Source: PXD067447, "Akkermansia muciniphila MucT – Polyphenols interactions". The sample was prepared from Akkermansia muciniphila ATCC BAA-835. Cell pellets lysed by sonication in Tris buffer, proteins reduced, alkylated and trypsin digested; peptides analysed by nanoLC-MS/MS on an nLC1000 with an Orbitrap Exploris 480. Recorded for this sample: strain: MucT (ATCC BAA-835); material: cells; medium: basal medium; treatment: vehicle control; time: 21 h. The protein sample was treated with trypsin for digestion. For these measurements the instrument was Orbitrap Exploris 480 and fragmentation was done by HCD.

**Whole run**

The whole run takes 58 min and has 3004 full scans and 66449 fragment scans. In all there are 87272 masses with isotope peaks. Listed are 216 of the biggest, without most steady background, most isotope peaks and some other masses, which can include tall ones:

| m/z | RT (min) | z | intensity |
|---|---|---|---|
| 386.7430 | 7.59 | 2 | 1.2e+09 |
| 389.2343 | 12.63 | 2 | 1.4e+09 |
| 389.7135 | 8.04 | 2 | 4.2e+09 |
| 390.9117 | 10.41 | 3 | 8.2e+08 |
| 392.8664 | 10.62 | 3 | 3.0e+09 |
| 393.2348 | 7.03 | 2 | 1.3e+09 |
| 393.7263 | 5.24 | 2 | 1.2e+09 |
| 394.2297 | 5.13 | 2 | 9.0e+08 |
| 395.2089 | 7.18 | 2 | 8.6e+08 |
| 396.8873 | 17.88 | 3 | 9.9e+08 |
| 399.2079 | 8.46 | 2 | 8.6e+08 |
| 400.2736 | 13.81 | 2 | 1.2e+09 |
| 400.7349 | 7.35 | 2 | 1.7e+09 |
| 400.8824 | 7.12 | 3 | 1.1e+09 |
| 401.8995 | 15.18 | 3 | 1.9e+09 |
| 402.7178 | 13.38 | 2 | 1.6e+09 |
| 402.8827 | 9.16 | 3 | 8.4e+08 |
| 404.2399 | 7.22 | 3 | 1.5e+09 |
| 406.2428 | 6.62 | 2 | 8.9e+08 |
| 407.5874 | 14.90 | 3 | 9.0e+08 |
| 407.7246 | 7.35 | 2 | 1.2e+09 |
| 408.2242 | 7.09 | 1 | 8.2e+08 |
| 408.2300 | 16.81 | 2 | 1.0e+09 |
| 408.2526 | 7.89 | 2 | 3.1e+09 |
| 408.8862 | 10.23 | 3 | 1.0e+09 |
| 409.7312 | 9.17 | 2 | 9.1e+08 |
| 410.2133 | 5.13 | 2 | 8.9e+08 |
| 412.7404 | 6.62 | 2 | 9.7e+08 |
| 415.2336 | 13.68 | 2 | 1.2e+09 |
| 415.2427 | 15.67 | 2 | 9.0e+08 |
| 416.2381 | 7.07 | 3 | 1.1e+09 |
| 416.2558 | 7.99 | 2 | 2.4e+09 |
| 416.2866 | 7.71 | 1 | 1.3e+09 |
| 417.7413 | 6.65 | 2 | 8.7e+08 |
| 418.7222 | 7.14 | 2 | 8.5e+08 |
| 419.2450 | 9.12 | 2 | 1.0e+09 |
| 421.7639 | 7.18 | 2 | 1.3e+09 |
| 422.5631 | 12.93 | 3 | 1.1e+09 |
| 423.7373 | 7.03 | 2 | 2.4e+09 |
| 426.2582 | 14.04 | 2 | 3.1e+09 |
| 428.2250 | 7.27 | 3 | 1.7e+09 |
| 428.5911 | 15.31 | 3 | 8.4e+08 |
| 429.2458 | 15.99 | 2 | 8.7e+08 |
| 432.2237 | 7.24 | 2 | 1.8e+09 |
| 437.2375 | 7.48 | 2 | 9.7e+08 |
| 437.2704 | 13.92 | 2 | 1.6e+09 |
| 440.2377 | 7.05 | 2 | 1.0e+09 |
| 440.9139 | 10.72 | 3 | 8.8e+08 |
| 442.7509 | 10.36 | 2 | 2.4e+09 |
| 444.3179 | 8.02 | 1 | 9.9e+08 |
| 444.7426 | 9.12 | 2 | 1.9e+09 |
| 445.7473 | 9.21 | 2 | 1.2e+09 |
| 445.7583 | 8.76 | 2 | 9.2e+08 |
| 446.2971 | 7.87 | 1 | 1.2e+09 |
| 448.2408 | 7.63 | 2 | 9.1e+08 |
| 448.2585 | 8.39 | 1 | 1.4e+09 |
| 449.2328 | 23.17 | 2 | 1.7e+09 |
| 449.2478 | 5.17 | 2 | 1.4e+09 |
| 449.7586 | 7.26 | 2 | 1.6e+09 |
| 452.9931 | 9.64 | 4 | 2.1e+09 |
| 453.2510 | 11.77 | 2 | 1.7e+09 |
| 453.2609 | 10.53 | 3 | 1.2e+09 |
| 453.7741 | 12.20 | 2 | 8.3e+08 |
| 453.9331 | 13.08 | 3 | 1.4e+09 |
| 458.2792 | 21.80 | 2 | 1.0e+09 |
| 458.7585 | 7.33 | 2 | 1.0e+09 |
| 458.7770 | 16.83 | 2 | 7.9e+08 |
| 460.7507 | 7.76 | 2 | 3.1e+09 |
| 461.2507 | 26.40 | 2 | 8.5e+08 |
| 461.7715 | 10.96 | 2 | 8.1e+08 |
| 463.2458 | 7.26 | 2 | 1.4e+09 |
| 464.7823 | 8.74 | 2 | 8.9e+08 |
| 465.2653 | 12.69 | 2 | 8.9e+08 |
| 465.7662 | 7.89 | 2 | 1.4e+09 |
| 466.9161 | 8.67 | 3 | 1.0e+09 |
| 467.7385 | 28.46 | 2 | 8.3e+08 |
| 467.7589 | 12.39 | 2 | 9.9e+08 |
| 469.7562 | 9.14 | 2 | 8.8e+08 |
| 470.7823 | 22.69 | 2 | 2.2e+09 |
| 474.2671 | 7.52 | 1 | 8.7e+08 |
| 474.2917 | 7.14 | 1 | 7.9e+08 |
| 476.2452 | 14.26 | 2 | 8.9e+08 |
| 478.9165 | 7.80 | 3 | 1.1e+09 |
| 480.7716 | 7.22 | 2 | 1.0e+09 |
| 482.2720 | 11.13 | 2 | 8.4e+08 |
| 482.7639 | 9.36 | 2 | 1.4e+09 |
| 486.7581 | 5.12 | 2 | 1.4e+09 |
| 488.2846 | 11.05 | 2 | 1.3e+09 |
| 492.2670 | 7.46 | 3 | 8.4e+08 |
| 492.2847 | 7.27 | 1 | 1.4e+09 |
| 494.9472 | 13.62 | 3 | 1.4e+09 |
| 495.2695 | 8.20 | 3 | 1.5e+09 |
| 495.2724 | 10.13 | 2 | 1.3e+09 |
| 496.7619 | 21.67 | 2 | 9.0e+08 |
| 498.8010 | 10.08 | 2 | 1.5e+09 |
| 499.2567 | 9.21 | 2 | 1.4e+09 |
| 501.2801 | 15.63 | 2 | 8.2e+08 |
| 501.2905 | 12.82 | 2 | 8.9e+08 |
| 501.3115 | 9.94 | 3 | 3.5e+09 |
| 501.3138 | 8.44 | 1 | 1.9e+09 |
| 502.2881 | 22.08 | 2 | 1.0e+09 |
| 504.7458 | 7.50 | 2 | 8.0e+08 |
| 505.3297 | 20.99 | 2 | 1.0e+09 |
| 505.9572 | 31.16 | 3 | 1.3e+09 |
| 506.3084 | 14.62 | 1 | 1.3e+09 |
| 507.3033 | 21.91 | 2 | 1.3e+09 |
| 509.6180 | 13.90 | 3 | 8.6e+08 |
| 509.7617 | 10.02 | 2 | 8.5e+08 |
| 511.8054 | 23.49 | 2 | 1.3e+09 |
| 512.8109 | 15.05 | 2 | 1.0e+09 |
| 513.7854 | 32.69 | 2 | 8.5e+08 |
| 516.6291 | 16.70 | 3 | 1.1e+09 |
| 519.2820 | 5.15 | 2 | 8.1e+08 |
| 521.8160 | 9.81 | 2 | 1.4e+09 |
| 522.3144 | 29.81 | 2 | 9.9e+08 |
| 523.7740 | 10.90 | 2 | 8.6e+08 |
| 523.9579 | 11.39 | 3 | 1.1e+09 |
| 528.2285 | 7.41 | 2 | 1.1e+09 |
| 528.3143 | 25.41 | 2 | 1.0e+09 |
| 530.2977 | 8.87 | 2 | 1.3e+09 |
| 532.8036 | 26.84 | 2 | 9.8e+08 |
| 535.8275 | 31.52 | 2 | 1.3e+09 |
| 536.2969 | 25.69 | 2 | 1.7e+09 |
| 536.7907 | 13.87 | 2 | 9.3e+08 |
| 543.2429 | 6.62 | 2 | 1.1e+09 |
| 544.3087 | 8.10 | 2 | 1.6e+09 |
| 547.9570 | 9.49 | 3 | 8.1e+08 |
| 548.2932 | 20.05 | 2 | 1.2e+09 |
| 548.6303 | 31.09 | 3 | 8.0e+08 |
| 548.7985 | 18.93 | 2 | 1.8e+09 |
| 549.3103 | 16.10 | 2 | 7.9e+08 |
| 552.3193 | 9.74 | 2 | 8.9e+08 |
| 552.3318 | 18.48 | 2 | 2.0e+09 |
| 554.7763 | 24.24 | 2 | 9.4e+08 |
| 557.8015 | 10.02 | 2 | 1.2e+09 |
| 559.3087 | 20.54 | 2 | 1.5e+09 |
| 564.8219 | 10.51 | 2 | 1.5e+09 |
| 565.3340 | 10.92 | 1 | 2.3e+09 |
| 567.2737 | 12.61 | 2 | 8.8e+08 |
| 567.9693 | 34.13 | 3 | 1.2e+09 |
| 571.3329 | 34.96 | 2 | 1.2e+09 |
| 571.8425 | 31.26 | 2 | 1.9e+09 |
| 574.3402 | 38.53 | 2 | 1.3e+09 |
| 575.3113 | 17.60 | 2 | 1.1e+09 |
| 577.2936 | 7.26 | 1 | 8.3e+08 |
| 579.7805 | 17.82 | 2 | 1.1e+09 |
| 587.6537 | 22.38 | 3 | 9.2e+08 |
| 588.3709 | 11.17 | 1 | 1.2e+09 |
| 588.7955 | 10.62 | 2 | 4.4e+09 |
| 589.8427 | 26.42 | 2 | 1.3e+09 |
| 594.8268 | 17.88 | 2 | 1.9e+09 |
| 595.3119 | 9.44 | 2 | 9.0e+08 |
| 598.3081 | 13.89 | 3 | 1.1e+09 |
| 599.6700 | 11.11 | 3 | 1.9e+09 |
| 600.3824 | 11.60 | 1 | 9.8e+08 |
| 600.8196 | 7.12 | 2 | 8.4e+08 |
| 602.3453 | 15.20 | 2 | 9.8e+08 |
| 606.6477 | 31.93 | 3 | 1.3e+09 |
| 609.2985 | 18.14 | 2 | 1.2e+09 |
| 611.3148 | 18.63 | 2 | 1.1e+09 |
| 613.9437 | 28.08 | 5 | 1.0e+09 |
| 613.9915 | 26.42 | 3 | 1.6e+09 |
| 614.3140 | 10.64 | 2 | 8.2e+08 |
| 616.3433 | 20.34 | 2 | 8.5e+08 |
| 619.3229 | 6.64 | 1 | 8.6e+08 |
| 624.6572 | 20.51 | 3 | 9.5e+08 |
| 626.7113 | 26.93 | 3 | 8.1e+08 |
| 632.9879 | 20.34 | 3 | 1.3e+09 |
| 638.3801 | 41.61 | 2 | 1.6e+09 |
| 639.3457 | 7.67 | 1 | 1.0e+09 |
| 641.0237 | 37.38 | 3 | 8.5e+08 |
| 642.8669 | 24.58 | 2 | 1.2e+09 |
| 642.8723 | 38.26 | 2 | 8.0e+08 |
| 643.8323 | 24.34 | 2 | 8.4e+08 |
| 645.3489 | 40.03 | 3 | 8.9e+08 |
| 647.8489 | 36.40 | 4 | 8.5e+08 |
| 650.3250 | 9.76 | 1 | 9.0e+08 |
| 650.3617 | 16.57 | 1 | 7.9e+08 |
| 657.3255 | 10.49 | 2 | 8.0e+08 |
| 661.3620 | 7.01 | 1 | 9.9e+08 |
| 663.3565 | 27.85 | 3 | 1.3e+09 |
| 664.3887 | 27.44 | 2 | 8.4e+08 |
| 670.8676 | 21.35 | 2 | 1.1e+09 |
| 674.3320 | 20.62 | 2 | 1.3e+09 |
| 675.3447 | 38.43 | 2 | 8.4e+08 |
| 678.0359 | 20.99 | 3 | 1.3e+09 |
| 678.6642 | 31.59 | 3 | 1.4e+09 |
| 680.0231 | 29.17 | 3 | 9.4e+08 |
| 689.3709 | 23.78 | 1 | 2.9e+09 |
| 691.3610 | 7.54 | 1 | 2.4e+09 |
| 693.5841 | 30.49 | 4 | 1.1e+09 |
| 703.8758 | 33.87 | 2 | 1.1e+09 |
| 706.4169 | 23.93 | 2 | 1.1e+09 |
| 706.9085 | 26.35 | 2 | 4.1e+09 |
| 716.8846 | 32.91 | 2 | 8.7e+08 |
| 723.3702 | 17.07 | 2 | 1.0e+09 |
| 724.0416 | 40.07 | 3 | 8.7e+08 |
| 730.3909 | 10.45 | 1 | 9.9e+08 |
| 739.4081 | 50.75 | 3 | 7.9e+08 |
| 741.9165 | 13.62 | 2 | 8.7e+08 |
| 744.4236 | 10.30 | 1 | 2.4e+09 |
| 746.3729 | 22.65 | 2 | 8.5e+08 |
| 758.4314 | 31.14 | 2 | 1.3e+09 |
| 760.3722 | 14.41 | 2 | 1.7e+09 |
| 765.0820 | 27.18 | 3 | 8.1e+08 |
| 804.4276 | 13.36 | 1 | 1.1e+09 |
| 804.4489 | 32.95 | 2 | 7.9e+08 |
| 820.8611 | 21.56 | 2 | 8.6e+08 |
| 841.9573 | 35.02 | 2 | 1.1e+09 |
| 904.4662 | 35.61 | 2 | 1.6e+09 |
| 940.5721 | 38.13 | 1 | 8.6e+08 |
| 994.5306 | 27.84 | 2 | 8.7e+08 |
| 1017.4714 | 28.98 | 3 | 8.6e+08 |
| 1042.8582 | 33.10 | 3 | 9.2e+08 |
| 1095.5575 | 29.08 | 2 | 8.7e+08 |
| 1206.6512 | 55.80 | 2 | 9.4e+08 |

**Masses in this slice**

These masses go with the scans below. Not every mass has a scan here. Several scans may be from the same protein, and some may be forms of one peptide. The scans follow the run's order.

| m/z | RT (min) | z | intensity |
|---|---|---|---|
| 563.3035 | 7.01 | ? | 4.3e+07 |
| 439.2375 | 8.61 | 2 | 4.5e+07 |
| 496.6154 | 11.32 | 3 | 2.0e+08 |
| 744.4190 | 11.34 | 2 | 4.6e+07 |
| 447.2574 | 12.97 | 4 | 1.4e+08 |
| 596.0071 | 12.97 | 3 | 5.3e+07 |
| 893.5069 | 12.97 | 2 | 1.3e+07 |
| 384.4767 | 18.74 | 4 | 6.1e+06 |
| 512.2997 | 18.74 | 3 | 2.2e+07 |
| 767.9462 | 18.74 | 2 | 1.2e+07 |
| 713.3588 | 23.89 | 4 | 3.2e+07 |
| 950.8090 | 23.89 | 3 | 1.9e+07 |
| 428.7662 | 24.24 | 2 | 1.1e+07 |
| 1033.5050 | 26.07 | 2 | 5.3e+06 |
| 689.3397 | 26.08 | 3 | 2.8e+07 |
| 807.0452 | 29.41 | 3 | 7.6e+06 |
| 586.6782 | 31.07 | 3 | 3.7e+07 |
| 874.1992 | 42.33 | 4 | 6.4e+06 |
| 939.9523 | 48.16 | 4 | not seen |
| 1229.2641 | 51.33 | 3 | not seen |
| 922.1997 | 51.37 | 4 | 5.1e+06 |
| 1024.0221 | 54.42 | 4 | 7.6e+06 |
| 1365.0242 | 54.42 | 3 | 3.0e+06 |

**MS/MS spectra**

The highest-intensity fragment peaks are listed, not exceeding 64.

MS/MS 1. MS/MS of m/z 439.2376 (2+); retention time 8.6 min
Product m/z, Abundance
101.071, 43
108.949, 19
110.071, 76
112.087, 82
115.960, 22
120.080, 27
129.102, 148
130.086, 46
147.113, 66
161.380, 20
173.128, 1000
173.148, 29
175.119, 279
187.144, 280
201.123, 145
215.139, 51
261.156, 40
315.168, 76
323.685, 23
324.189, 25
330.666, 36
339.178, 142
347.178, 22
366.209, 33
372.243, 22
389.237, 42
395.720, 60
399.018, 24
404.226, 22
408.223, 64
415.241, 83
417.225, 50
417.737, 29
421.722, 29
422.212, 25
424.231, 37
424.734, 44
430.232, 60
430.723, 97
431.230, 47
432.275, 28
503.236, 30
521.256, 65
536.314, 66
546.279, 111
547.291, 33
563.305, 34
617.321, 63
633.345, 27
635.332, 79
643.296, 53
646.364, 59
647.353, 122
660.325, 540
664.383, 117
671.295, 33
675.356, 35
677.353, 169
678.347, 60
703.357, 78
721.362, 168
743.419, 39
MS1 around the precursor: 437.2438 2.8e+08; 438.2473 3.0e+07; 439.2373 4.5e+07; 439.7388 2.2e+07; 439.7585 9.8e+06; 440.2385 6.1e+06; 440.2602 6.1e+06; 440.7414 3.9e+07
Ions assigned:
immonium R-NH3: 112.087
a2: 173.128
y1: 175.119
b2: 201.123
b3: 315.168
y5-NH3(2+): 330.666
y5(2+): 339.178
y6(2+): 395.720
y3-NH3: 415.241
precursor-H2O(2+): 430.232
precursor-NH3(2+): 430.723
y3: 432.275
internal NMTR: 503.236
y4-NH3: 546.279
y4: 563.305
y5-NH3: 660.325
y5: 677.353
b6: 703.357
Proposed peptide: SINMTRR, 98%
Protein: Methionine--tRNA ligase (Amuc_2103, B2UPN4)

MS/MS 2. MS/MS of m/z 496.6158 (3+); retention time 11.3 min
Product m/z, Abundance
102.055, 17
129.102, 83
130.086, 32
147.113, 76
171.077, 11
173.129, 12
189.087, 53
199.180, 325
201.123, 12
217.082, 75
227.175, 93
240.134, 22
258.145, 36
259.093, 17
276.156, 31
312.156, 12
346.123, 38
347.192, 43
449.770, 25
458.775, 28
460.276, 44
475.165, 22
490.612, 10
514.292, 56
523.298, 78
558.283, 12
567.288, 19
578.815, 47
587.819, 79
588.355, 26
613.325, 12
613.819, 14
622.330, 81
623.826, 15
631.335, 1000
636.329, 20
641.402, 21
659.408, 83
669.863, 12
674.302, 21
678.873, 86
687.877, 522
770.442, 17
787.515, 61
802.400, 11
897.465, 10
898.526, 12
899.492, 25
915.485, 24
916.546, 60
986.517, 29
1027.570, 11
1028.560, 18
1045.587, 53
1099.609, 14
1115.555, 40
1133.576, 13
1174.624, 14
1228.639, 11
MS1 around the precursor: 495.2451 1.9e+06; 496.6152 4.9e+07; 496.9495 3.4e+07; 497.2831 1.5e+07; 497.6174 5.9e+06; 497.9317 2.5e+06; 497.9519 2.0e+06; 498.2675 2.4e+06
Ions assigned:
immonium E: 102.055
y1-H2O: 129.102
y1-NH3: 130.086
y1: 147.113
internal LS-CO: 173.129
internal SE-CO: 189.087
a2: 199.180
internal LS: 201.123
internal SE: 217.082
b2: 227.175
y2-H2O: 258.145
internal EE: 259.093
y2: 276.156
internal SEE: 346.123
y3: 347.192
y8-H2O(2+): 449.770
y8(2+): 458.775
y4: 460.276
internal SEEE: 475.165
precursor-H2O(3+): 490.612
y9-H2O(2+): 514.292
y9(2+): 523.298
y10-H2O(2+): 578.815
y10(2+): 587.819
y11-H2O(2+): 622.330
y11(2+): 631.335
y6-H2O: 641.402
y6: 659.408
y12-H2O(2+): 678.873
y12(2+): 687.877
y8: 916.546
y9-H2O: 1027.570
b9: 1028.560
y9: 1045.587
y10: 1174.624
Proposed peptide: ILSEEEKAKLAEK, 99%
Protein: Methionine--tRNA ligase (Amuc_2103, B2UPN4)

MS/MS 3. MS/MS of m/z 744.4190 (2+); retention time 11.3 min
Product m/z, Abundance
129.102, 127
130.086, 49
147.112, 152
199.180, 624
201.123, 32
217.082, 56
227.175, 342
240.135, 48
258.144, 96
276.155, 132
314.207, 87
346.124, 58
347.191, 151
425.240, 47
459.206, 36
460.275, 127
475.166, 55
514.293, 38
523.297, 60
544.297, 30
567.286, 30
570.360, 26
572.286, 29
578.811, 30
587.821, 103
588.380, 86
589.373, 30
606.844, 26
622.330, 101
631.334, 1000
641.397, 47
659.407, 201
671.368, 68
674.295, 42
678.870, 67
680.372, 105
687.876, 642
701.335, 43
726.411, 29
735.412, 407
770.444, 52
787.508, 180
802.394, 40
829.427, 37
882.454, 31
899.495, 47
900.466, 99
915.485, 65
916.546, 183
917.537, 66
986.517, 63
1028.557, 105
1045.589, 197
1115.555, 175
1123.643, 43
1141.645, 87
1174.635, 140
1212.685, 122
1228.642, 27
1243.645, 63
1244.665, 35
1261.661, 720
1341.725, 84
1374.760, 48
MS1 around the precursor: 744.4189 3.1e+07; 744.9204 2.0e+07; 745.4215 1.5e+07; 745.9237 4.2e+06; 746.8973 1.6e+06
Same neutral mass as scan 2, in a different charge state and at about the same time. Recurring here: scan 2's y6, y8, y9, y9(2+), y10, y10(2+), y11(2+) and y12(2+).
Ions assigned:
y1-H2O: 129.102
y1-NH3: 130.086
y1: 147.112
a2: 199.180
internal LS: 201.123
internal SE: 217.082
b2: 227.175
y2-H2O: 258.144
y2: 276.155
b3: 314.207
internal SEE: 346.124
y3: 347.191
b4-H2O: 425.240
internal LSEE: 459.206
y4: 460.275
internal SEEE: 475.166
y9-H2O(2+): 514.293
y9(2+): 523.297
a5: 544.297
y5-H2O: 570.360
b5: 572.286
y10-H2O(2+): 578.811
y10(2+): 587.821
b11(2+): 606.844
y11-H2O(2+): 622.330
y11(2+): 631.334
y6-H2O: 641.397
y6: 659.407
b12(2+): 671.368
y12-H2O(2+): 678.870
y12(2+): 687.876
b6: 701.335
precursor-H2O(2+): 735.412
y7: 787.508
b7: 829.427
b8-H2O: 882.454
b8: 900.466
y8: 916.546
b9: 1028.557
y9: 1045.589
b10-H2O: 1123.643
b10: 1141.645
y10: 1174.635
b11: 1212.685
y11-H2O: 1243.645
y11: 1261.661
b12: 1341.725
y12: 1374.760
Proposed peptide: ILSEEEKAKLAEK, 99%
Protein: Methionine--tRNA ligase (Amuc_2103, B2UPN4)

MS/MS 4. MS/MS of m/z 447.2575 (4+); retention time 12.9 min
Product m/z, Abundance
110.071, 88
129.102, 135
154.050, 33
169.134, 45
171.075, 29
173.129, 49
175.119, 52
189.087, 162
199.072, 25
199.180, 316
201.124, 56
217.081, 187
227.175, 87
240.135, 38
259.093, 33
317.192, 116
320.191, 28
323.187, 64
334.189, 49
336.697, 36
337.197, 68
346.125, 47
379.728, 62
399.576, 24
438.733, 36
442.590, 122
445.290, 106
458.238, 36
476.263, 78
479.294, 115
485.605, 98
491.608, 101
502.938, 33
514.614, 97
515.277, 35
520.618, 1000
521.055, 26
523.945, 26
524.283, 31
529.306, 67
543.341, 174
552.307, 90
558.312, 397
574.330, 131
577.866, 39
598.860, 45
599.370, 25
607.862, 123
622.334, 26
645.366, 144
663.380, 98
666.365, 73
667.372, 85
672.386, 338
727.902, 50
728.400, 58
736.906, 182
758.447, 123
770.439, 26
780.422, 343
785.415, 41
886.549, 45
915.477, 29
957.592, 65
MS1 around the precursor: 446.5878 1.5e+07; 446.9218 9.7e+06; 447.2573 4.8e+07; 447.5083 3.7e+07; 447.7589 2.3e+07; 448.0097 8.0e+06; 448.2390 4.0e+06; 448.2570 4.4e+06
Compared with scan 2, the neutral mass is about 298.18 Da heavier. Recurring here: that scan's b2. Moved by the same mass, divided by the ion's charge: that scan's y1 to 445.290 (y4 here), y2 to 574.330 (y5 here), y3 to 645.366 (y6 here), y4 to 758.447 (y7 here), y8(2+) to 607.862 (y11(2+) here).
Ions assigned:
internal LS-CO: 173.129
y1: 175.119
internal SE-CO: 189.087
internal SE-H2O: 199.072
a2: 199.180
internal LS: 201.124
internal SE: 217.081
b2: 227.175
internal EE: 259.093
y3: 317.192
y6(2+): 323.187
internal SEE: 346.125
y7(2+): 379.728
y4: 445.290
y9(2+): 479.294
y13(3+): 491.608
y14(3+): 520.618
y10(2+): 543.341
y15(3+): 558.312
y5: 574.330
y11-H2O(2+): 598.860
y11(2+): 607.862
y6: 645.366
y12-H2O(2+): 663.380
y12(2+): 672.386
y13-H2O(2+): 727.902
y13-H2O(2+) isotope: 728.400
y13(2+): 736.906
y7: 758.447
y14(2+): 780.422
y8: 886.549
Proposed peptide: ILSEEEKAKLAEKAAR, 99%
Protein: Methionine--tRNA ligase (Amuc_2103, B2UPN4)

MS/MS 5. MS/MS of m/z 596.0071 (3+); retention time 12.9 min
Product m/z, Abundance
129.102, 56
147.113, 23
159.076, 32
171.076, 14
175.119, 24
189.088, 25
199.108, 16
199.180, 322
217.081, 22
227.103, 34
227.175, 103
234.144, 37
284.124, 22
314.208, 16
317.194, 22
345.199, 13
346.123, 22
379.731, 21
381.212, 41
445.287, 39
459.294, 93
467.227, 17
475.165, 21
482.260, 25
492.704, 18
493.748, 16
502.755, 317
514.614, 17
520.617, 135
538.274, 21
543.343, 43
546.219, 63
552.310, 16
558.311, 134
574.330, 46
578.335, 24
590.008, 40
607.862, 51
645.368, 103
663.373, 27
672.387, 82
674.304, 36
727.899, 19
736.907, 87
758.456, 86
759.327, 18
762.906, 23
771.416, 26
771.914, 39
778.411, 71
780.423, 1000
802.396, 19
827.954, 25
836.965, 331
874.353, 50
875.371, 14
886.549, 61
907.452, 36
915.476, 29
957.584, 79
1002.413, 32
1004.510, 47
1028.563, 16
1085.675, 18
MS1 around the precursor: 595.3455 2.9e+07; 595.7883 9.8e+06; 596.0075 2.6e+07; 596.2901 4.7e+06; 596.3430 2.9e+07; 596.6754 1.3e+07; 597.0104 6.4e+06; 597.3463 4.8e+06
Same neutral mass as scan 4, in a different charge state and at about the same time. Recurring here: scan 4's y8, y10(2+), y11(2+), y12(2+), y13(2+), y14(2+), y14(3+) and y15(3+).
Ions assigned:
y1: 175.119
internal SE-CO: 189.088
a2: 199.180
internal SE: 217.081
b2: 227.175
b3: 314.208
y3: 317.194
internal SEE: 346.123
y7(2+): 379.731
y4: 445.287
internal SEEE: 475.165
y14(3+): 520.617
y10(2+): 543.343
y15(3+): 558.311
y5: 574.330
precursor-H2O(3+): 590.008
y11(2+): 607.862
y6: 645.368
y12-H2O(2+): 663.373
y12(2+): 672.387
y13-H2O(2+): 727.899
y13(2+): 736.907
y7: 758.456
y14-H2O(2+): 771.416
y14-NH3(2+): 771.914
y14(2+): 780.423
y15-H2O(2+): 827.954
y15(2+): 836.965
y8: 886.549
y9: 957.584
b9: 1028.563
y10: 1085.675
Proposed peptide: ILSEEEKAKLAEKAAR, 99%
Protein: Methionine--tRNA ligase (Amuc_2103, B2UPN4)
Apparently also in the isolation window: DAPEGFDPSKK (2+), giving y1 147.113, b3 284.124, y4 459.294, y7 778.411, y8 907.452, y9 1004.510

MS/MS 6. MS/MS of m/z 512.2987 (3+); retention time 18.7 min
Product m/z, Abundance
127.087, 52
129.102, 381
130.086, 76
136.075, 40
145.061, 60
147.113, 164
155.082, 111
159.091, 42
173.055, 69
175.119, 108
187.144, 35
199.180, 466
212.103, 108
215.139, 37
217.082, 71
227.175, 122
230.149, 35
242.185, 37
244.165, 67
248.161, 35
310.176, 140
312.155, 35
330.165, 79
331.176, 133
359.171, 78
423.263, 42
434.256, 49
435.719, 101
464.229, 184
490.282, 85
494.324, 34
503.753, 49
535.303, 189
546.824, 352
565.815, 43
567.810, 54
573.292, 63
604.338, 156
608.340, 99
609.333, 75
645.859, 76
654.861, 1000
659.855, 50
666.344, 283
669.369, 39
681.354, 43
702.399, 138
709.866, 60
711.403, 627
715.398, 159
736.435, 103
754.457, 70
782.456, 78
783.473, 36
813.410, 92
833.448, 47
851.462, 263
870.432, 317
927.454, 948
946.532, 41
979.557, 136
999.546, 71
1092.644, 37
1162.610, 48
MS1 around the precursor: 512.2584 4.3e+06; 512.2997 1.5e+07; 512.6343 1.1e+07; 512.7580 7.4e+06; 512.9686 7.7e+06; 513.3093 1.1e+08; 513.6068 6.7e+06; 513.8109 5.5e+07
Ions assigned:
y1-H2O: 129.102
y1-NH3: 130.086
immonium Y: 136.075
y1: 147.113
internal LT-CO: 187.144
a2: 199.180
internal LT: 215.139
internal TD: 217.082
b2: 227.175
internal LK: 242.185
y2: 310.176
internal LTD-H2O: 312.155
internal LTD: 330.165
y3: 423.263
y8(2+): 490.282
y9(2+): 546.824
y10(2+): 604.338
y5: 608.340
y11-H2O(2+): 645.859
y11(2+): 654.861
y12-H2O(2+): 702.399
y12(2+): 711.403
y6: 736.435
y7-H2O: 833.448
y7: 851.462
y8: 979.557
y9: 1092.644
Proposed peptide: ILTDLKDKGQLYK, 99%
Protein: Methionine--tRNA ligase (Amuc_2103, B2UPN4)

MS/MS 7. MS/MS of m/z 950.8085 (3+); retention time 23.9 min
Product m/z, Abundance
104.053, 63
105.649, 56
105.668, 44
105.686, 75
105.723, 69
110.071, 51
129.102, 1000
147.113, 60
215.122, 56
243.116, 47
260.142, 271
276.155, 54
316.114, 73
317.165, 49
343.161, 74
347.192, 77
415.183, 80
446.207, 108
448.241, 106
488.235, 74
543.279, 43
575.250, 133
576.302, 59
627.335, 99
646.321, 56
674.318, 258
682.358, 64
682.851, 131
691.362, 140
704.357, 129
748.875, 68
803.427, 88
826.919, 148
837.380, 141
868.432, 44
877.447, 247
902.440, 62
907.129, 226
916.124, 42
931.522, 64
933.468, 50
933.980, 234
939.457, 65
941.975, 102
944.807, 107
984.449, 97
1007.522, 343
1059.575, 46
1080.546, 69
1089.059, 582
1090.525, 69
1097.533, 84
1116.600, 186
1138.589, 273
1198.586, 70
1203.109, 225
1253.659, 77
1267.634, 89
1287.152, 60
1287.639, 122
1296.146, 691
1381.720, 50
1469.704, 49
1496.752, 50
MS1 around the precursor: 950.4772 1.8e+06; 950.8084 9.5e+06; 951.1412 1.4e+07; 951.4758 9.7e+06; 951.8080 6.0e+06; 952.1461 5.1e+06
Ions assigned:
immonium M: 104.053
immonium H: 110.071
y1-H2O: 129.102
y1: 147.113
b2-NH3: 243.116
b2: 260.142
y2: 276.155
internal GEE: 316.114
b3: 317.165
internal VDQ: 343.161
y3: 347.192
internal GEEV: 415.183
b4: 446.207
y4: 448.241
b5: 575.250
y5: 576.302
y11(2+): 627.335
a6: 646.321
b6: 674.318
y12-H2O(2+): 682.358
y12-NH3(2+): 682.851
y12(2+): 691.362
y6: 704.357
y13(2+): 748.875
y7: 803.427
y15(2+): 826.919
b7: 837.380
y16-H2O(2+): 868.432
y16(2+): 877.447
y24(3+): 907.129
y8: 931.522
y17(2+): 933.980
precursor-H2O(3+): 944.807
b8: 984.449
y18(2+): 1007.522
y9: 1059.575
y19-NH3(2+): 1080.546
y19(2+): 1089.059
b9: 1097.533
y10: 1116.600
y20(2+): 1138.589
b10: 1198.586
y21(2+): 1203.109
y11: 1253.659
y22(2+): 1267.634
y23-NH3(2+): 1287.639
y23(2+): 1296.146
y12: 1381.720
b13: 1469.704
y13: 1496.752
Proposed peptide: MKGEEVYFLTGVDQHGQKVQQTAEK, 99%
Protein: Methionine--tRNA ligase (Amuc_2103, B2UPN4)

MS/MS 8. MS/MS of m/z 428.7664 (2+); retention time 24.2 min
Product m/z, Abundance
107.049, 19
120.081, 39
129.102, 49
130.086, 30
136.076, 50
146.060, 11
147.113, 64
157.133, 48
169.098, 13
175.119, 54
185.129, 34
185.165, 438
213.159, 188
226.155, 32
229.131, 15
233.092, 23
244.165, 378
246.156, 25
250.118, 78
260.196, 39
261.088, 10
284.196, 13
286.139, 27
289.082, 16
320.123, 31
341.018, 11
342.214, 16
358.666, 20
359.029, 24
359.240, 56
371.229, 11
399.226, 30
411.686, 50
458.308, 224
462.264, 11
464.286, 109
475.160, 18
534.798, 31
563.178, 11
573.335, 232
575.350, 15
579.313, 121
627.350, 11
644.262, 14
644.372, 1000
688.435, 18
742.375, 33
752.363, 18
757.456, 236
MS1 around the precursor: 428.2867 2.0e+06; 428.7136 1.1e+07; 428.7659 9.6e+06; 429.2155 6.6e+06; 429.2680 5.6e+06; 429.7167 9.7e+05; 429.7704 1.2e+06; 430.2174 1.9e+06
Ions assigned:
internal LA-CO: 157.133
y1: 175.119
internal LA: 185.129
a2: 185.165
b2: 213.159
y2-NH3: 229.131
y2: 246.156
b3: 284.196
internal ADV: 286.139
y3-NH3: 342.214
y3: 359.240
a4: 371.229
b4: 399.226
y4: 458.308
y5: 573.335
y6-NH3: 627.350
y6: 644.372
y7: 757.456
Proposed peptide: VLADVLAR, 99%
Protein: Methionine--tRNA ligase (Amuc_2103, B2UPN4)

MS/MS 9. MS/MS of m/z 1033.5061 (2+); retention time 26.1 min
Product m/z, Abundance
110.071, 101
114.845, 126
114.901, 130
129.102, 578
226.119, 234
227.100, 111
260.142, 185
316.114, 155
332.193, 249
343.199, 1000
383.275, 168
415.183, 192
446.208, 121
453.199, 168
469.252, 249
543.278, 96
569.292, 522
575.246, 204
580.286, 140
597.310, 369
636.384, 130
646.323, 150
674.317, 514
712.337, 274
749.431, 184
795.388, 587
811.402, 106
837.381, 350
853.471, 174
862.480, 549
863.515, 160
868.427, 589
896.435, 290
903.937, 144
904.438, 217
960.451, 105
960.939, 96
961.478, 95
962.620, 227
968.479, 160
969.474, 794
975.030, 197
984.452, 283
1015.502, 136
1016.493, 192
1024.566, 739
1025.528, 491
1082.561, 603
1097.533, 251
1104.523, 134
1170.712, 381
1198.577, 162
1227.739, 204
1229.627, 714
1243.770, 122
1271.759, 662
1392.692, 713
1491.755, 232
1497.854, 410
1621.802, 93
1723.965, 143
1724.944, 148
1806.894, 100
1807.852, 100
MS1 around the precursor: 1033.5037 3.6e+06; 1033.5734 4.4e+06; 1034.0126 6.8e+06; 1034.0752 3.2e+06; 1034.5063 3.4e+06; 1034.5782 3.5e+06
Against scan 7, this peptide measures about 784.41 Da lighter. The peaks in common include that scan's b2, b4, b5, b6, b7, b8, b9 and b10. Shifted by that mass, divided by the ion's charge: scan 7's y10 to 332.193 (y3 here), y11 to 469.252 (y4 here), y12 to 597.310 (y5 here), y13 to 712.337 (y6 here), y23(2+) to 903.937 (y16(2+) here).
Ions assigned:
immonium H: 110.071
y1-H2O: 129.102
b2: 260.142
internal GEE: 316.114
y3: 332.193
internal GEEV: 415.183
b4: 446.208
y4: 469.252
b5: 575.246
y5-NH3: 580.286
y5: 597.310
a6: 646.323
b6: 674.317
y6: 712.337
y7: 811.402
b7: 837.381
y8: 868.427
y16(2+): 903.937
y16(2+) isotope: 904.438
b17(2+): 960.451
y9: 969.474
b8: 984.452
y10: 1082.561
b9: 1097.533
b10: 1198.577
y11: 1229.627
y12: 1392.692
y13: 1491.755
Proposed peptide: MKGEEVYFLTGVDQHGQK, 99%
Protein: Methionine--tRNA ligase (Amuc_2103, B2UPN4)
Apparently also in the isolation window: LLRPANVVVAHTPEPEPQV (2+), giving y3 343.199, b3 383.275, y5 569.292, y7 795.388, y8 896.435, b9 962.620, b11 1170.712, b12 1271.759, b14 1497.854

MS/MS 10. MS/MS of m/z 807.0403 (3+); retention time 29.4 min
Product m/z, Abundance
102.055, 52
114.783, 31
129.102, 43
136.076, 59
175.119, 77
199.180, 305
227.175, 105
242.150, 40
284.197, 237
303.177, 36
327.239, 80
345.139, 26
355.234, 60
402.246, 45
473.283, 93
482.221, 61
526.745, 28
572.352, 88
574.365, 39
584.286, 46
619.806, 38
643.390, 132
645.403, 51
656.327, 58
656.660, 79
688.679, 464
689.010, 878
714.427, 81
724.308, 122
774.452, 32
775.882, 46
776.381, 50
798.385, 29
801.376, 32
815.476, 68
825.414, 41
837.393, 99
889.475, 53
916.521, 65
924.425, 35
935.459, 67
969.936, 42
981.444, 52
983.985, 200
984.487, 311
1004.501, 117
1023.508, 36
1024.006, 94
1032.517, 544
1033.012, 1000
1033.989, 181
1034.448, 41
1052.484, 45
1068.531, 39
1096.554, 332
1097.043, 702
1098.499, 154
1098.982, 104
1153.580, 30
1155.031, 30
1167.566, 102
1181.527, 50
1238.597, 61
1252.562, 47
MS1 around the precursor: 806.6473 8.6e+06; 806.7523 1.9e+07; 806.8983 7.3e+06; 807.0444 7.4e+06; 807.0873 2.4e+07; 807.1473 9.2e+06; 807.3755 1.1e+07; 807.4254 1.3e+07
Ions assigned:
immonium E: 102.055
immonium Y: 136.076
y1: 175.119
b9-H2O(2+): 482.221
b10(2+): 526.745
y5: 574.365
y10(2+): 584.286
y11(2+): 619.806
y6: 645.403
b6: 724.308
y7: 774.452
precursor-NH3(3+): 801.376
b7: 837.393
y8: 889.475
b8: 924.425
b9: 981.444
y9: 1004.501
b10: 1052.484
y10: 1167.566
b11: 1181.527
y11: 1238.597
b12: 1252.562
Proposed peptide: RYCDSVISGAEAYDDEASKALR, 90%
Protein: Methionine--tRNA ligase (Amuc_2103, B2UPN4)
Apparently also in the isolation window: MDGYRESGSAGNAGLKVEDQELTTAAVAVGAR (4+), giving y3 303.177, y4 402.246, y5 473.283, y6 572.352, y7 643.390, y8 714.427, y9 815.476, y10 916.521

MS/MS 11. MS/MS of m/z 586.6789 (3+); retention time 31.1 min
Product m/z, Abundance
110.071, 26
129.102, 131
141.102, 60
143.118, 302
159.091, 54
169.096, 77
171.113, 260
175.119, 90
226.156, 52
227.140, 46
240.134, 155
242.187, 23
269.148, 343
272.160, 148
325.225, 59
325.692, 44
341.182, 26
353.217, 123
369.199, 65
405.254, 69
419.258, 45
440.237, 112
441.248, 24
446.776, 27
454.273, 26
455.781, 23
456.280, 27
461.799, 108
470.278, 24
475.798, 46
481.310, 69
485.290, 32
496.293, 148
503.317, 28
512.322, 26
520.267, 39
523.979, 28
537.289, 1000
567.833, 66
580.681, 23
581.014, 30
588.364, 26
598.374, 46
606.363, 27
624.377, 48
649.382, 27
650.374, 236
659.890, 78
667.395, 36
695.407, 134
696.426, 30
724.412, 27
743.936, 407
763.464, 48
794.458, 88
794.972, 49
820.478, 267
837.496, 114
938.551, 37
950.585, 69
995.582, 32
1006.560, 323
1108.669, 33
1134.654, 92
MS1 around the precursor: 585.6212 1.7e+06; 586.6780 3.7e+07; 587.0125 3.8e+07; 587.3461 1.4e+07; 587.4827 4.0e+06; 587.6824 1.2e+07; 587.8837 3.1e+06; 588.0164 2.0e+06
Ions assigned:
immonium H: 110.071
internal PA-CO: 141.102
a2: 143.118
immonium W: 159.091
internal PA: 169.096
b2: 171.113
y1: 175.119
internal PAA: 240.134
internal LK: 242.187
y5(2+): 269.148
b3: 272.160
y6(2+): 325.692
internal TPAA: 341.182
internal PAAL: 353.217
y3: 369.199
y4: 440.237
internal WGIL: 470.278
internal LKWG: 485.290
y14(3+): 496.293
y5-NH3: 520.267
y5: 537.289
y10(2+): 567.833
precursor-H2O(3+): 580.681
precursor-H2O(3+) isotope: 581.014
b7-H2O: 606.363
b7: 624.377
y6: 650.374
b13(2+): 659.890
internal PAALKW: 667.395
y14(2+): 743.936
y7: 763.464
y15(2+): 794.458
y8: 820.478
b9: 938.551
y9: 1006.560
y10: 1134.654
Proposed peptide: GLTPAALKWGILPAGHR, 99%
Protein: Methionine--tRNA ligase (Amuc_2103, B2UPN4)

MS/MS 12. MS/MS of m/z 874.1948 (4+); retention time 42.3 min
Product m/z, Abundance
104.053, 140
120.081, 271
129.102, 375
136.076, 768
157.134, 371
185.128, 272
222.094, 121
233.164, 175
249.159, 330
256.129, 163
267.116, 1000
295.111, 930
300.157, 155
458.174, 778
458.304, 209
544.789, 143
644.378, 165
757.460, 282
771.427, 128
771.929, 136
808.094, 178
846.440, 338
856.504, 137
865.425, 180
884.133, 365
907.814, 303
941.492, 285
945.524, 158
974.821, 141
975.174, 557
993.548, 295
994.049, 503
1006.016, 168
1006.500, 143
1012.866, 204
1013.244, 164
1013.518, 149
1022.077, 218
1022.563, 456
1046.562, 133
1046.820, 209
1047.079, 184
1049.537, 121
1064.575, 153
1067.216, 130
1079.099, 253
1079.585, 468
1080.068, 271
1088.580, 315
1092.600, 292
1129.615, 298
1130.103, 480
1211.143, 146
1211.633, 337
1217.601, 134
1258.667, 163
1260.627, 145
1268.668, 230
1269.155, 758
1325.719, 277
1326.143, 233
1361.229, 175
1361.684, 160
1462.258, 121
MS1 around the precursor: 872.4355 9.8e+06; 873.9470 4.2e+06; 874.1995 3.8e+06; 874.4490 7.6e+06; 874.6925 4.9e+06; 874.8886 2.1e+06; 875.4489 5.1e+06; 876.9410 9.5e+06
Ions assigned: nothing assigned
Proposed peptide: unassigned

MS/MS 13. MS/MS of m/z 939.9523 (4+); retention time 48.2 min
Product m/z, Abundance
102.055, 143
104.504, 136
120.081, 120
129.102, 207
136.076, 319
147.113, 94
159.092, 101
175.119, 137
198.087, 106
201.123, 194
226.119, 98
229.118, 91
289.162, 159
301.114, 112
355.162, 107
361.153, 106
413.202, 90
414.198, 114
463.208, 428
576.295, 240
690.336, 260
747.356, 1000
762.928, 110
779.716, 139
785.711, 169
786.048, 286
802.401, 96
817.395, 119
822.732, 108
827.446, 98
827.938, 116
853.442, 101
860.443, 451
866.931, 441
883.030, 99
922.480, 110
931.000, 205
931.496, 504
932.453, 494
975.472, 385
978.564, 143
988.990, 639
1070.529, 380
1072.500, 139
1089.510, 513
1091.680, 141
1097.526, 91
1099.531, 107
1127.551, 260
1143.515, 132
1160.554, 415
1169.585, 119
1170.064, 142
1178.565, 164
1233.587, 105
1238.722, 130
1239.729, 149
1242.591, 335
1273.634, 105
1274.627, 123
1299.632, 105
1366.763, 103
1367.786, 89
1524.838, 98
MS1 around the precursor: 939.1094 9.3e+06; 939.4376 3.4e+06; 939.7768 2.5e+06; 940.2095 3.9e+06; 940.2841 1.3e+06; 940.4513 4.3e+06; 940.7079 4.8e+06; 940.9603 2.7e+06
Ions assigned:
immonium E: 102.055
immonium F: 120.081
immonium Y: 136.076
y1: 175.119
a2: 201.123
b2: 229.118
y2: 289.162
internal DAN: 301.114
b4-H2O: 413.202
internal LAND: 414.198
y3: 463.208
y4: 576.295
y5: 690.336
y6: 747.356
b21(3+): 785.711
b21(3+) isotope: 786.048
b8: 802.401
b15(2+): 817.395
y7: 860.443
b16(2+): 866.931
b17(2+): 932.453
y8: 975.472
b18(2+): 988.990
b19(2+): 1070.529
y9-NH3: 1072.500
y9: 1089.510
b20(2+): 1127.551
y10-NH3: 1143.515
y10: 1160.554
b22-H2O(2+): 1233.587
b22(2+): 1242.591
y11: 1273.634
y11 isotope: 1274.627
Proposed peptide: DITTGKDANFDADRLVMLYNTELANDLGNLC(+71.04)NR, 90%
Protein: Methionine--tRNA ligase (Amuc_2103, B2UPN4)

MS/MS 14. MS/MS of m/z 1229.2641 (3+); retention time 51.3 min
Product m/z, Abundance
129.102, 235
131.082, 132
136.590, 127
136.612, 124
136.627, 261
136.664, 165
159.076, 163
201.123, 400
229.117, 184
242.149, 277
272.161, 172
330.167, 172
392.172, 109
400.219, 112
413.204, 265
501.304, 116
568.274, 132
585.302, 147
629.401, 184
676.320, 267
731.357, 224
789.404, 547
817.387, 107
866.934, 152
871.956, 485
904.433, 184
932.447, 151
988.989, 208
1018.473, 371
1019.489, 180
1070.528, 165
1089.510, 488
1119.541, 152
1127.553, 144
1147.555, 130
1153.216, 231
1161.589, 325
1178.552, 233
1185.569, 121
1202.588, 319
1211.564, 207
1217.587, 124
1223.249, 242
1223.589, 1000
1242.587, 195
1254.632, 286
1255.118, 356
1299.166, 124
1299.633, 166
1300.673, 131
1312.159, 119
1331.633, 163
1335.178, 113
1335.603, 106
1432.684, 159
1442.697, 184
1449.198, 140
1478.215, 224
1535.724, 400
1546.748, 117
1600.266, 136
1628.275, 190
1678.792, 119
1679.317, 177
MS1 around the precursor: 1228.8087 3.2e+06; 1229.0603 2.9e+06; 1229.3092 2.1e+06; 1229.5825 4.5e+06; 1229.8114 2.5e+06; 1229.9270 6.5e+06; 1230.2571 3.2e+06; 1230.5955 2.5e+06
Against scan 13, this peptide measures about 71.01 Da lighter. Recurring here: that scan's b2, b15(2+), b16(2+), b17(2+), b18(2+), b19(2+), b20(2+) and b22(2+).
Ions assigned:
internal TG-CO: 131.082
internal TG: 159.076
a2: 201.123
b2: 229.117
b3: 330.167
y3: 392.172
b4-H2O: 413.204
y6: 676.320
b7: 731.357
y7: 789.404
b15(2+): 817.387
b16(2+): 866.934
y8: 904.433
b17(2+): 932.447
b18(2+): 988.989
y9: 1018.473
b19(2+): 1070.528
y10: 1089.510
y30(3+): 1119.541
b20(2+): 1127.553
y31(3+): 1153.216
y20(2+): 1161.589
b11: 1178.552
y11-NH3: 1185.569
y11: 1202.588
precursor-H2O(3+): 1223.249
precursor-NH3(3+): 1223.589
b22(2+): 1242.587
y22(2+): 1254.632
y23(2+): 1312.159
y12: 1331.633
y13: 1432.684
y25(2+): 1442.697
b26(2+): 1449.198
y26(2+): 1478.215
y27(2+): 1535.724
y14: 1546.748
y29(2+): 1628.275
y30(2+): 1678.792
Proposed peptide: DITTGKDANFDADRLVMLYNTELANDLGNLCNR, 99%
Protein: Methionine--tRNA ligase (Amuc_2103, B2UPN4)

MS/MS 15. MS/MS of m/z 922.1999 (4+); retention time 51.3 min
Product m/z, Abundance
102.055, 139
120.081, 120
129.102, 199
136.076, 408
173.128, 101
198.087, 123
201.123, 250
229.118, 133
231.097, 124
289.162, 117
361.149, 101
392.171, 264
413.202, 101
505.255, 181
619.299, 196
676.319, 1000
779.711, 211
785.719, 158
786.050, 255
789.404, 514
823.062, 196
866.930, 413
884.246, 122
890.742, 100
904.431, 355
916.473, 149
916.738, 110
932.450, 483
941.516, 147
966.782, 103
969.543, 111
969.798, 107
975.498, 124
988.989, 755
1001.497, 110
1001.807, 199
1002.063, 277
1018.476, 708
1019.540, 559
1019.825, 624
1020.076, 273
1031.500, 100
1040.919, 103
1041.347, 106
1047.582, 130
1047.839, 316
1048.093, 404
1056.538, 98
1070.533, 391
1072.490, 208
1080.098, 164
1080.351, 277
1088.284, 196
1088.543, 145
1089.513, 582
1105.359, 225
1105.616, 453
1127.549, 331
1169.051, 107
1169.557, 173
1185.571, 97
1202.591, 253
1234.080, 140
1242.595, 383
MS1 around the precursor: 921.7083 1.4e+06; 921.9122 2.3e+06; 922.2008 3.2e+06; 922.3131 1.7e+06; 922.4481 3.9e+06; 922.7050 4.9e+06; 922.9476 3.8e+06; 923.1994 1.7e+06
The same neutral mass as scan 14, in a different charge state and at about the same time. Recurring here: scan 14's b22(2+), y3, y6, y7, y8, y9, y10 and y11.
Ions assigned:
immonium E: 102.055
immonium F: 120.081
immonium Y: 136.076
a2: 201.123
b2: 229.118
internal TE: 231.097
y2: 289.162
y3: 392.171
b4-H2O: 413.202
y4: 505.255
y5: 619.299
y6: 676.319
b21(3+): 785.719
b21(3+) isotope: 786.050
y7: 789.404
b16(2+): 866.930
y8: 904.431
b17(2+): 932.450
b18(2+): 988.989
y9: 1018.476
b19(2+): 1070.533
y10-NH3: 1072.490
y10: 1089.513
b20(2+): 1127.549
b21-NH3(2+): 1169.557
y11-NH3: 1185.571
y11: 1202.591
b22-NH3(2+): 1234.080
b22(2+): 1242.595
Proposed peptide: DITTGKDANFDADRLVMLYNTELANDLGNLCNR, 99%
Protein: Methionine--tRNA ligase (Amuc_2103, B2UPN4)

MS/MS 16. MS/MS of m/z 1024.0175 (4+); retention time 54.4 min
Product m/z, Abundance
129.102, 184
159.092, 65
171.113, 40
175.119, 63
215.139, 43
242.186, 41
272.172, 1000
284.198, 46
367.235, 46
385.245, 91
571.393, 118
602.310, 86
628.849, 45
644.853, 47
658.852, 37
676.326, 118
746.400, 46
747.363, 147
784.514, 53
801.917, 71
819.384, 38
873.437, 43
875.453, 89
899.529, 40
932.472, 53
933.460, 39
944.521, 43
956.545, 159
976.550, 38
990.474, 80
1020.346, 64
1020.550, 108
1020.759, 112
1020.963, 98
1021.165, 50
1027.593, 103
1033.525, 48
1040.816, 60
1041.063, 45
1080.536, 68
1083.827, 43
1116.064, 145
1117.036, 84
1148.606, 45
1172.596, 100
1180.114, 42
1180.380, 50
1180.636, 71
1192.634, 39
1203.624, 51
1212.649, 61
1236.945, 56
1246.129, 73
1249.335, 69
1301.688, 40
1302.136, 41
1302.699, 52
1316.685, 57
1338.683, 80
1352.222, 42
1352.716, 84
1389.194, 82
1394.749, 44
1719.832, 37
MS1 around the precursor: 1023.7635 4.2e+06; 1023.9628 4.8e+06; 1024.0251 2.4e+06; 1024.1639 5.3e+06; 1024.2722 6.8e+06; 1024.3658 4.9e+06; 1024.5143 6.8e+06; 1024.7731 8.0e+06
Ions assigned:
immonium W: 159.092
b2: 171.113
y1: 175.119
internal IT: 215.139
y2: 272.172
b3: 284.198
b4-H2O: 367.235
b4: 385.245
b11(2+): 602.310
b12(2+): 658.852
y6: 676.326
y7: 747.363
b15(2+): 801.917
y16(2+): 873.437
b16(2+): 875.453
y8: 933.460
y9: 990.474
y19(2+): 1080.536
y20(2+): 1116.064
y21(2+): 1172.596
b11: 1203.624
y33(3+): 1236.945
y22(2+): 1246.129
b12: 1316.685
y24(2+): 1338.683
y25(2+): 1389.194
Proposed peptide: LGITPQEHVNNITGQFLALWDRLGISNDGWASTTDPR, 90%
Protein: Methionine--tRNA ligase (Amuc_2103, B2UPN4)

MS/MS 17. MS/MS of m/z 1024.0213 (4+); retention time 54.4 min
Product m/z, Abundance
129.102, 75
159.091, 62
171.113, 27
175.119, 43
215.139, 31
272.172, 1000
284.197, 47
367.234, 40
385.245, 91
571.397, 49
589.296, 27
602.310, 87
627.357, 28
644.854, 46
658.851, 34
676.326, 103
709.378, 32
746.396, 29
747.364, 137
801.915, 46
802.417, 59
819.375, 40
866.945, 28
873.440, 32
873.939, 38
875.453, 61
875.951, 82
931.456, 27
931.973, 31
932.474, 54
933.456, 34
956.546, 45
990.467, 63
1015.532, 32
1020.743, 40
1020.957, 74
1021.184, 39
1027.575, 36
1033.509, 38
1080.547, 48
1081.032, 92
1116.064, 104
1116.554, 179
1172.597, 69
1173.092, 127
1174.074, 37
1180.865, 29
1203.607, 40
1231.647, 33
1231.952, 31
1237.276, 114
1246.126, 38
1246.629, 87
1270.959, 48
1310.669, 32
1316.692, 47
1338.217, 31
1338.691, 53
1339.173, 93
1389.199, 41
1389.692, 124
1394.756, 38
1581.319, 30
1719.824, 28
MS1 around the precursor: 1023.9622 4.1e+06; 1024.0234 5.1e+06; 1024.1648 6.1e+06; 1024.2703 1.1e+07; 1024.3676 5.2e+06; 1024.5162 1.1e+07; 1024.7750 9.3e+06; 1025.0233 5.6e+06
The same precursor as scan 16 and at about the same time. The peaks in common include scan 16's y6, y7, y8, y9, y16(2+), y21(2+), y22(2+) and y25(2+).
Ions assigned:
immonium W: 159.091
b2: 171.113
y1: 175.119
internal IT: 215.139
y2: 272.172
b3: 284.197
b4-H2O: 367.234
b4: 385.245
y5: 589.296
b11(2+): 602.310
b12(2+): 658.851
y6: 676.326
b13(2+): 709.378
y7: 747.364
b15(2+): 801.915
b15(2+) isotope: 802.417
b16-NH3(2+): 866.945
y16(2+): 873.440
y16(2+) isotope: 873.939
b16(2+): 875.453
b16(2+) isotope: 875.951
y8: 933.456
y9: 990.467
b19-NH3(2+): 1015.532
y21(2+): 1172.597
y21(2+) isotope: 1173.092
b11: 1203.607
y22(2+): 1246.126
y22(2+) isotope: 1246.629
b12: 1316.692
y25(2+): 1389.199
y25(2+) isotope: 1389.692
Proposed peptide: LGITPQEHVNNITGQFLALWDRLGISNDGWASTTDPR, 99%
Protein: Methionine--tRNA ligase (Amuc_2103, B2UPN4)

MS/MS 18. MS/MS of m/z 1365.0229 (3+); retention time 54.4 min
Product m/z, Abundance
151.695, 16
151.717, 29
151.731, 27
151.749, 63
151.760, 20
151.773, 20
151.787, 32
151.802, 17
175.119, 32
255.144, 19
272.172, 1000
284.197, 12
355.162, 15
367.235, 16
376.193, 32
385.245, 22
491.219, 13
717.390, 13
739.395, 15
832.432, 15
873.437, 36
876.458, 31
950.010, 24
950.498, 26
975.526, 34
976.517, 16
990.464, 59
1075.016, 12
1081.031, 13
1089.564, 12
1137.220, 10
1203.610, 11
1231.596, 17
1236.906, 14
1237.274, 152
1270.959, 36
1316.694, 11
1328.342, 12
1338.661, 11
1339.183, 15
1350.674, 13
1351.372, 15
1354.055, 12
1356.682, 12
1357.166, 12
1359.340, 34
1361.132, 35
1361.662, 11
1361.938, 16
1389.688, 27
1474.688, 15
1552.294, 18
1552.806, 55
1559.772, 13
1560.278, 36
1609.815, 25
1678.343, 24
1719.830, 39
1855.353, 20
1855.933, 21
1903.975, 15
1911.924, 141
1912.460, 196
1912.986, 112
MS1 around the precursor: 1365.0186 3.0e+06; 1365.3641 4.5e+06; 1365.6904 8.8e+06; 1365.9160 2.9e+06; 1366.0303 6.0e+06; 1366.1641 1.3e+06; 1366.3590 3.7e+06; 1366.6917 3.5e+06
Same neutral mass as scan 16, in a different charge state and at about the same time. Shared peaks include scan 16's b4, b11, b12, y1, y2, y9, y16(2+) and y24(2+).
Ions assigned:
y1: 175.119
y2-NH3: 255.144
y2: 272.172
b3: 284.197
internal PQE: 355.162
b4-H2O: 367.235
b4: 385.245
b7: 739.395
y16(2+): 873.437
b8: 876.458
b9: 975.526
y9: 990.464
b10: 1089.564
b11: 1203.610
b12: 1316.694
y24(2+): 1338.661
precursor-NH3(3+): 1359.340
b28(2+): 1552.294
b28(2+) isotope: 1552.806
y28(2+): 1559.772
y28(2+) isotope: 1560.278
Proposed peptide: LGITPQEHVNNITGQFLALWDRLGISNDGWASTTDPR, 90%
Protein: Methionine--tRNA ligase (Amuc_2103, B2UPN4)

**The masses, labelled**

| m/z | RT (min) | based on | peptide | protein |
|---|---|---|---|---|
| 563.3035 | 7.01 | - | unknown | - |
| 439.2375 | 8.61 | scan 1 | SINMTRR | Methionine--tRNA ligase (B2UPN4) |
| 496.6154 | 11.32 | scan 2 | ILSEEEKAKLAEK | Methionine--tRNA ligase (B2UPN4) |
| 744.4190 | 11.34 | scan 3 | ILSEEEKAKLAEK | Methionine--tRNA ligase (B2UPN4) |
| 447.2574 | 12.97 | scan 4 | ILSEEEKAKLAEKAAR | Methionine--tRNA ligase (B2UPN4) |
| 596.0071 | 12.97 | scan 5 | ILSEEEKAKLAEKAAR | Methionine--tRNA ligase (B2UPN4) |
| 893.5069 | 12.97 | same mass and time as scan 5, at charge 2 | ILSEEEKAKLAEKAAR | Methionine--tRNA ligase (B2UPN4) |
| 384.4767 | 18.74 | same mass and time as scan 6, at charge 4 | ILTDLKDKGQLYK | Methionine--tRNA ligase (B2UPN4) |
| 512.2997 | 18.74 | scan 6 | ILTDLKDKGQLYK | Methionine--tRNA ligase (B2UPN4) |
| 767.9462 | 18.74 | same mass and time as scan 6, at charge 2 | ILTDLKDKGQLYK | Methionine--tRNA ligase (B2UPN4) |
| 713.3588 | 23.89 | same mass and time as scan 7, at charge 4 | MKGEEVYFLTGVDQHGQKVQQTAEK | Methionine--tRNA ligase (B2UPN4) |
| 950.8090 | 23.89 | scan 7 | MKGEEVYFLTGVDQHGQKVQQTAEK | Methionine--tRNA ligase (B2UPN4) |
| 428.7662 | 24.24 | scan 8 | VLADVLAR | Methionine--tRNA ligase (B2UPN4) |
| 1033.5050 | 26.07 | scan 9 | MKGEEVYFLTGVDQHGQK | Methionine--tRNA ligase (B2UPN4) |
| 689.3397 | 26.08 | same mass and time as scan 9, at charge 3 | MKGEEVYFLTGVDQHGQK | Methionine--tRNA ligase (B2UPN4) |
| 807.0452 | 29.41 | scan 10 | RYCDSVISGAEAYDDEASKALR | Methionine--tRNA ligase (B2UPN4) |
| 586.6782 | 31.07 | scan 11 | GLTPAALKWGILPAGHR | Methionine--tRNA ligase (B2UPN4) |
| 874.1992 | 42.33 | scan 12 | unknown | - |
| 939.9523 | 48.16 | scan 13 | DITTGKDANFDADRLVMLYNTELANDLGNLC(+71.04)NR | Methionine--tRNA ligase (B2UPN4) |
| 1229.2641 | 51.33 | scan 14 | DITTGKDANFDADRLVMLYNTELANDLGNLCNR | Methionine--tRNA ligase (B2UPN4) |
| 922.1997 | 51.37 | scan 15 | DITTGKDANFDADRLVMLYNTELANDLGNLCNR | Methionine--tRNA ligase (B2UPN4) |
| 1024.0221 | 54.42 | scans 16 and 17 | LGITPQEHVNNITGQFLALWDRLGISNDGWASTTDPR | Methionine--tRNA ligase (B2UPN4) |
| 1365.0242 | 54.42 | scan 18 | LGITPQEHVNNITGQFLALWDRLGISNDGWASTTDPR | Methionine--tRNA ligase (B2UPN4) |

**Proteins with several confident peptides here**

- Scans 1, 2, 3, 4, 5, 6, 7, 8, 9, 10, 11, 13, 14, 15, 16, 17 and 18: 11 peptides of Methionine--tRNA ligase (Amuc_2103, B2UPN4). These scans cover residues 39-46, 50-111, 119-131, 346-406, 502-518 and 529-544 of its 550 residues.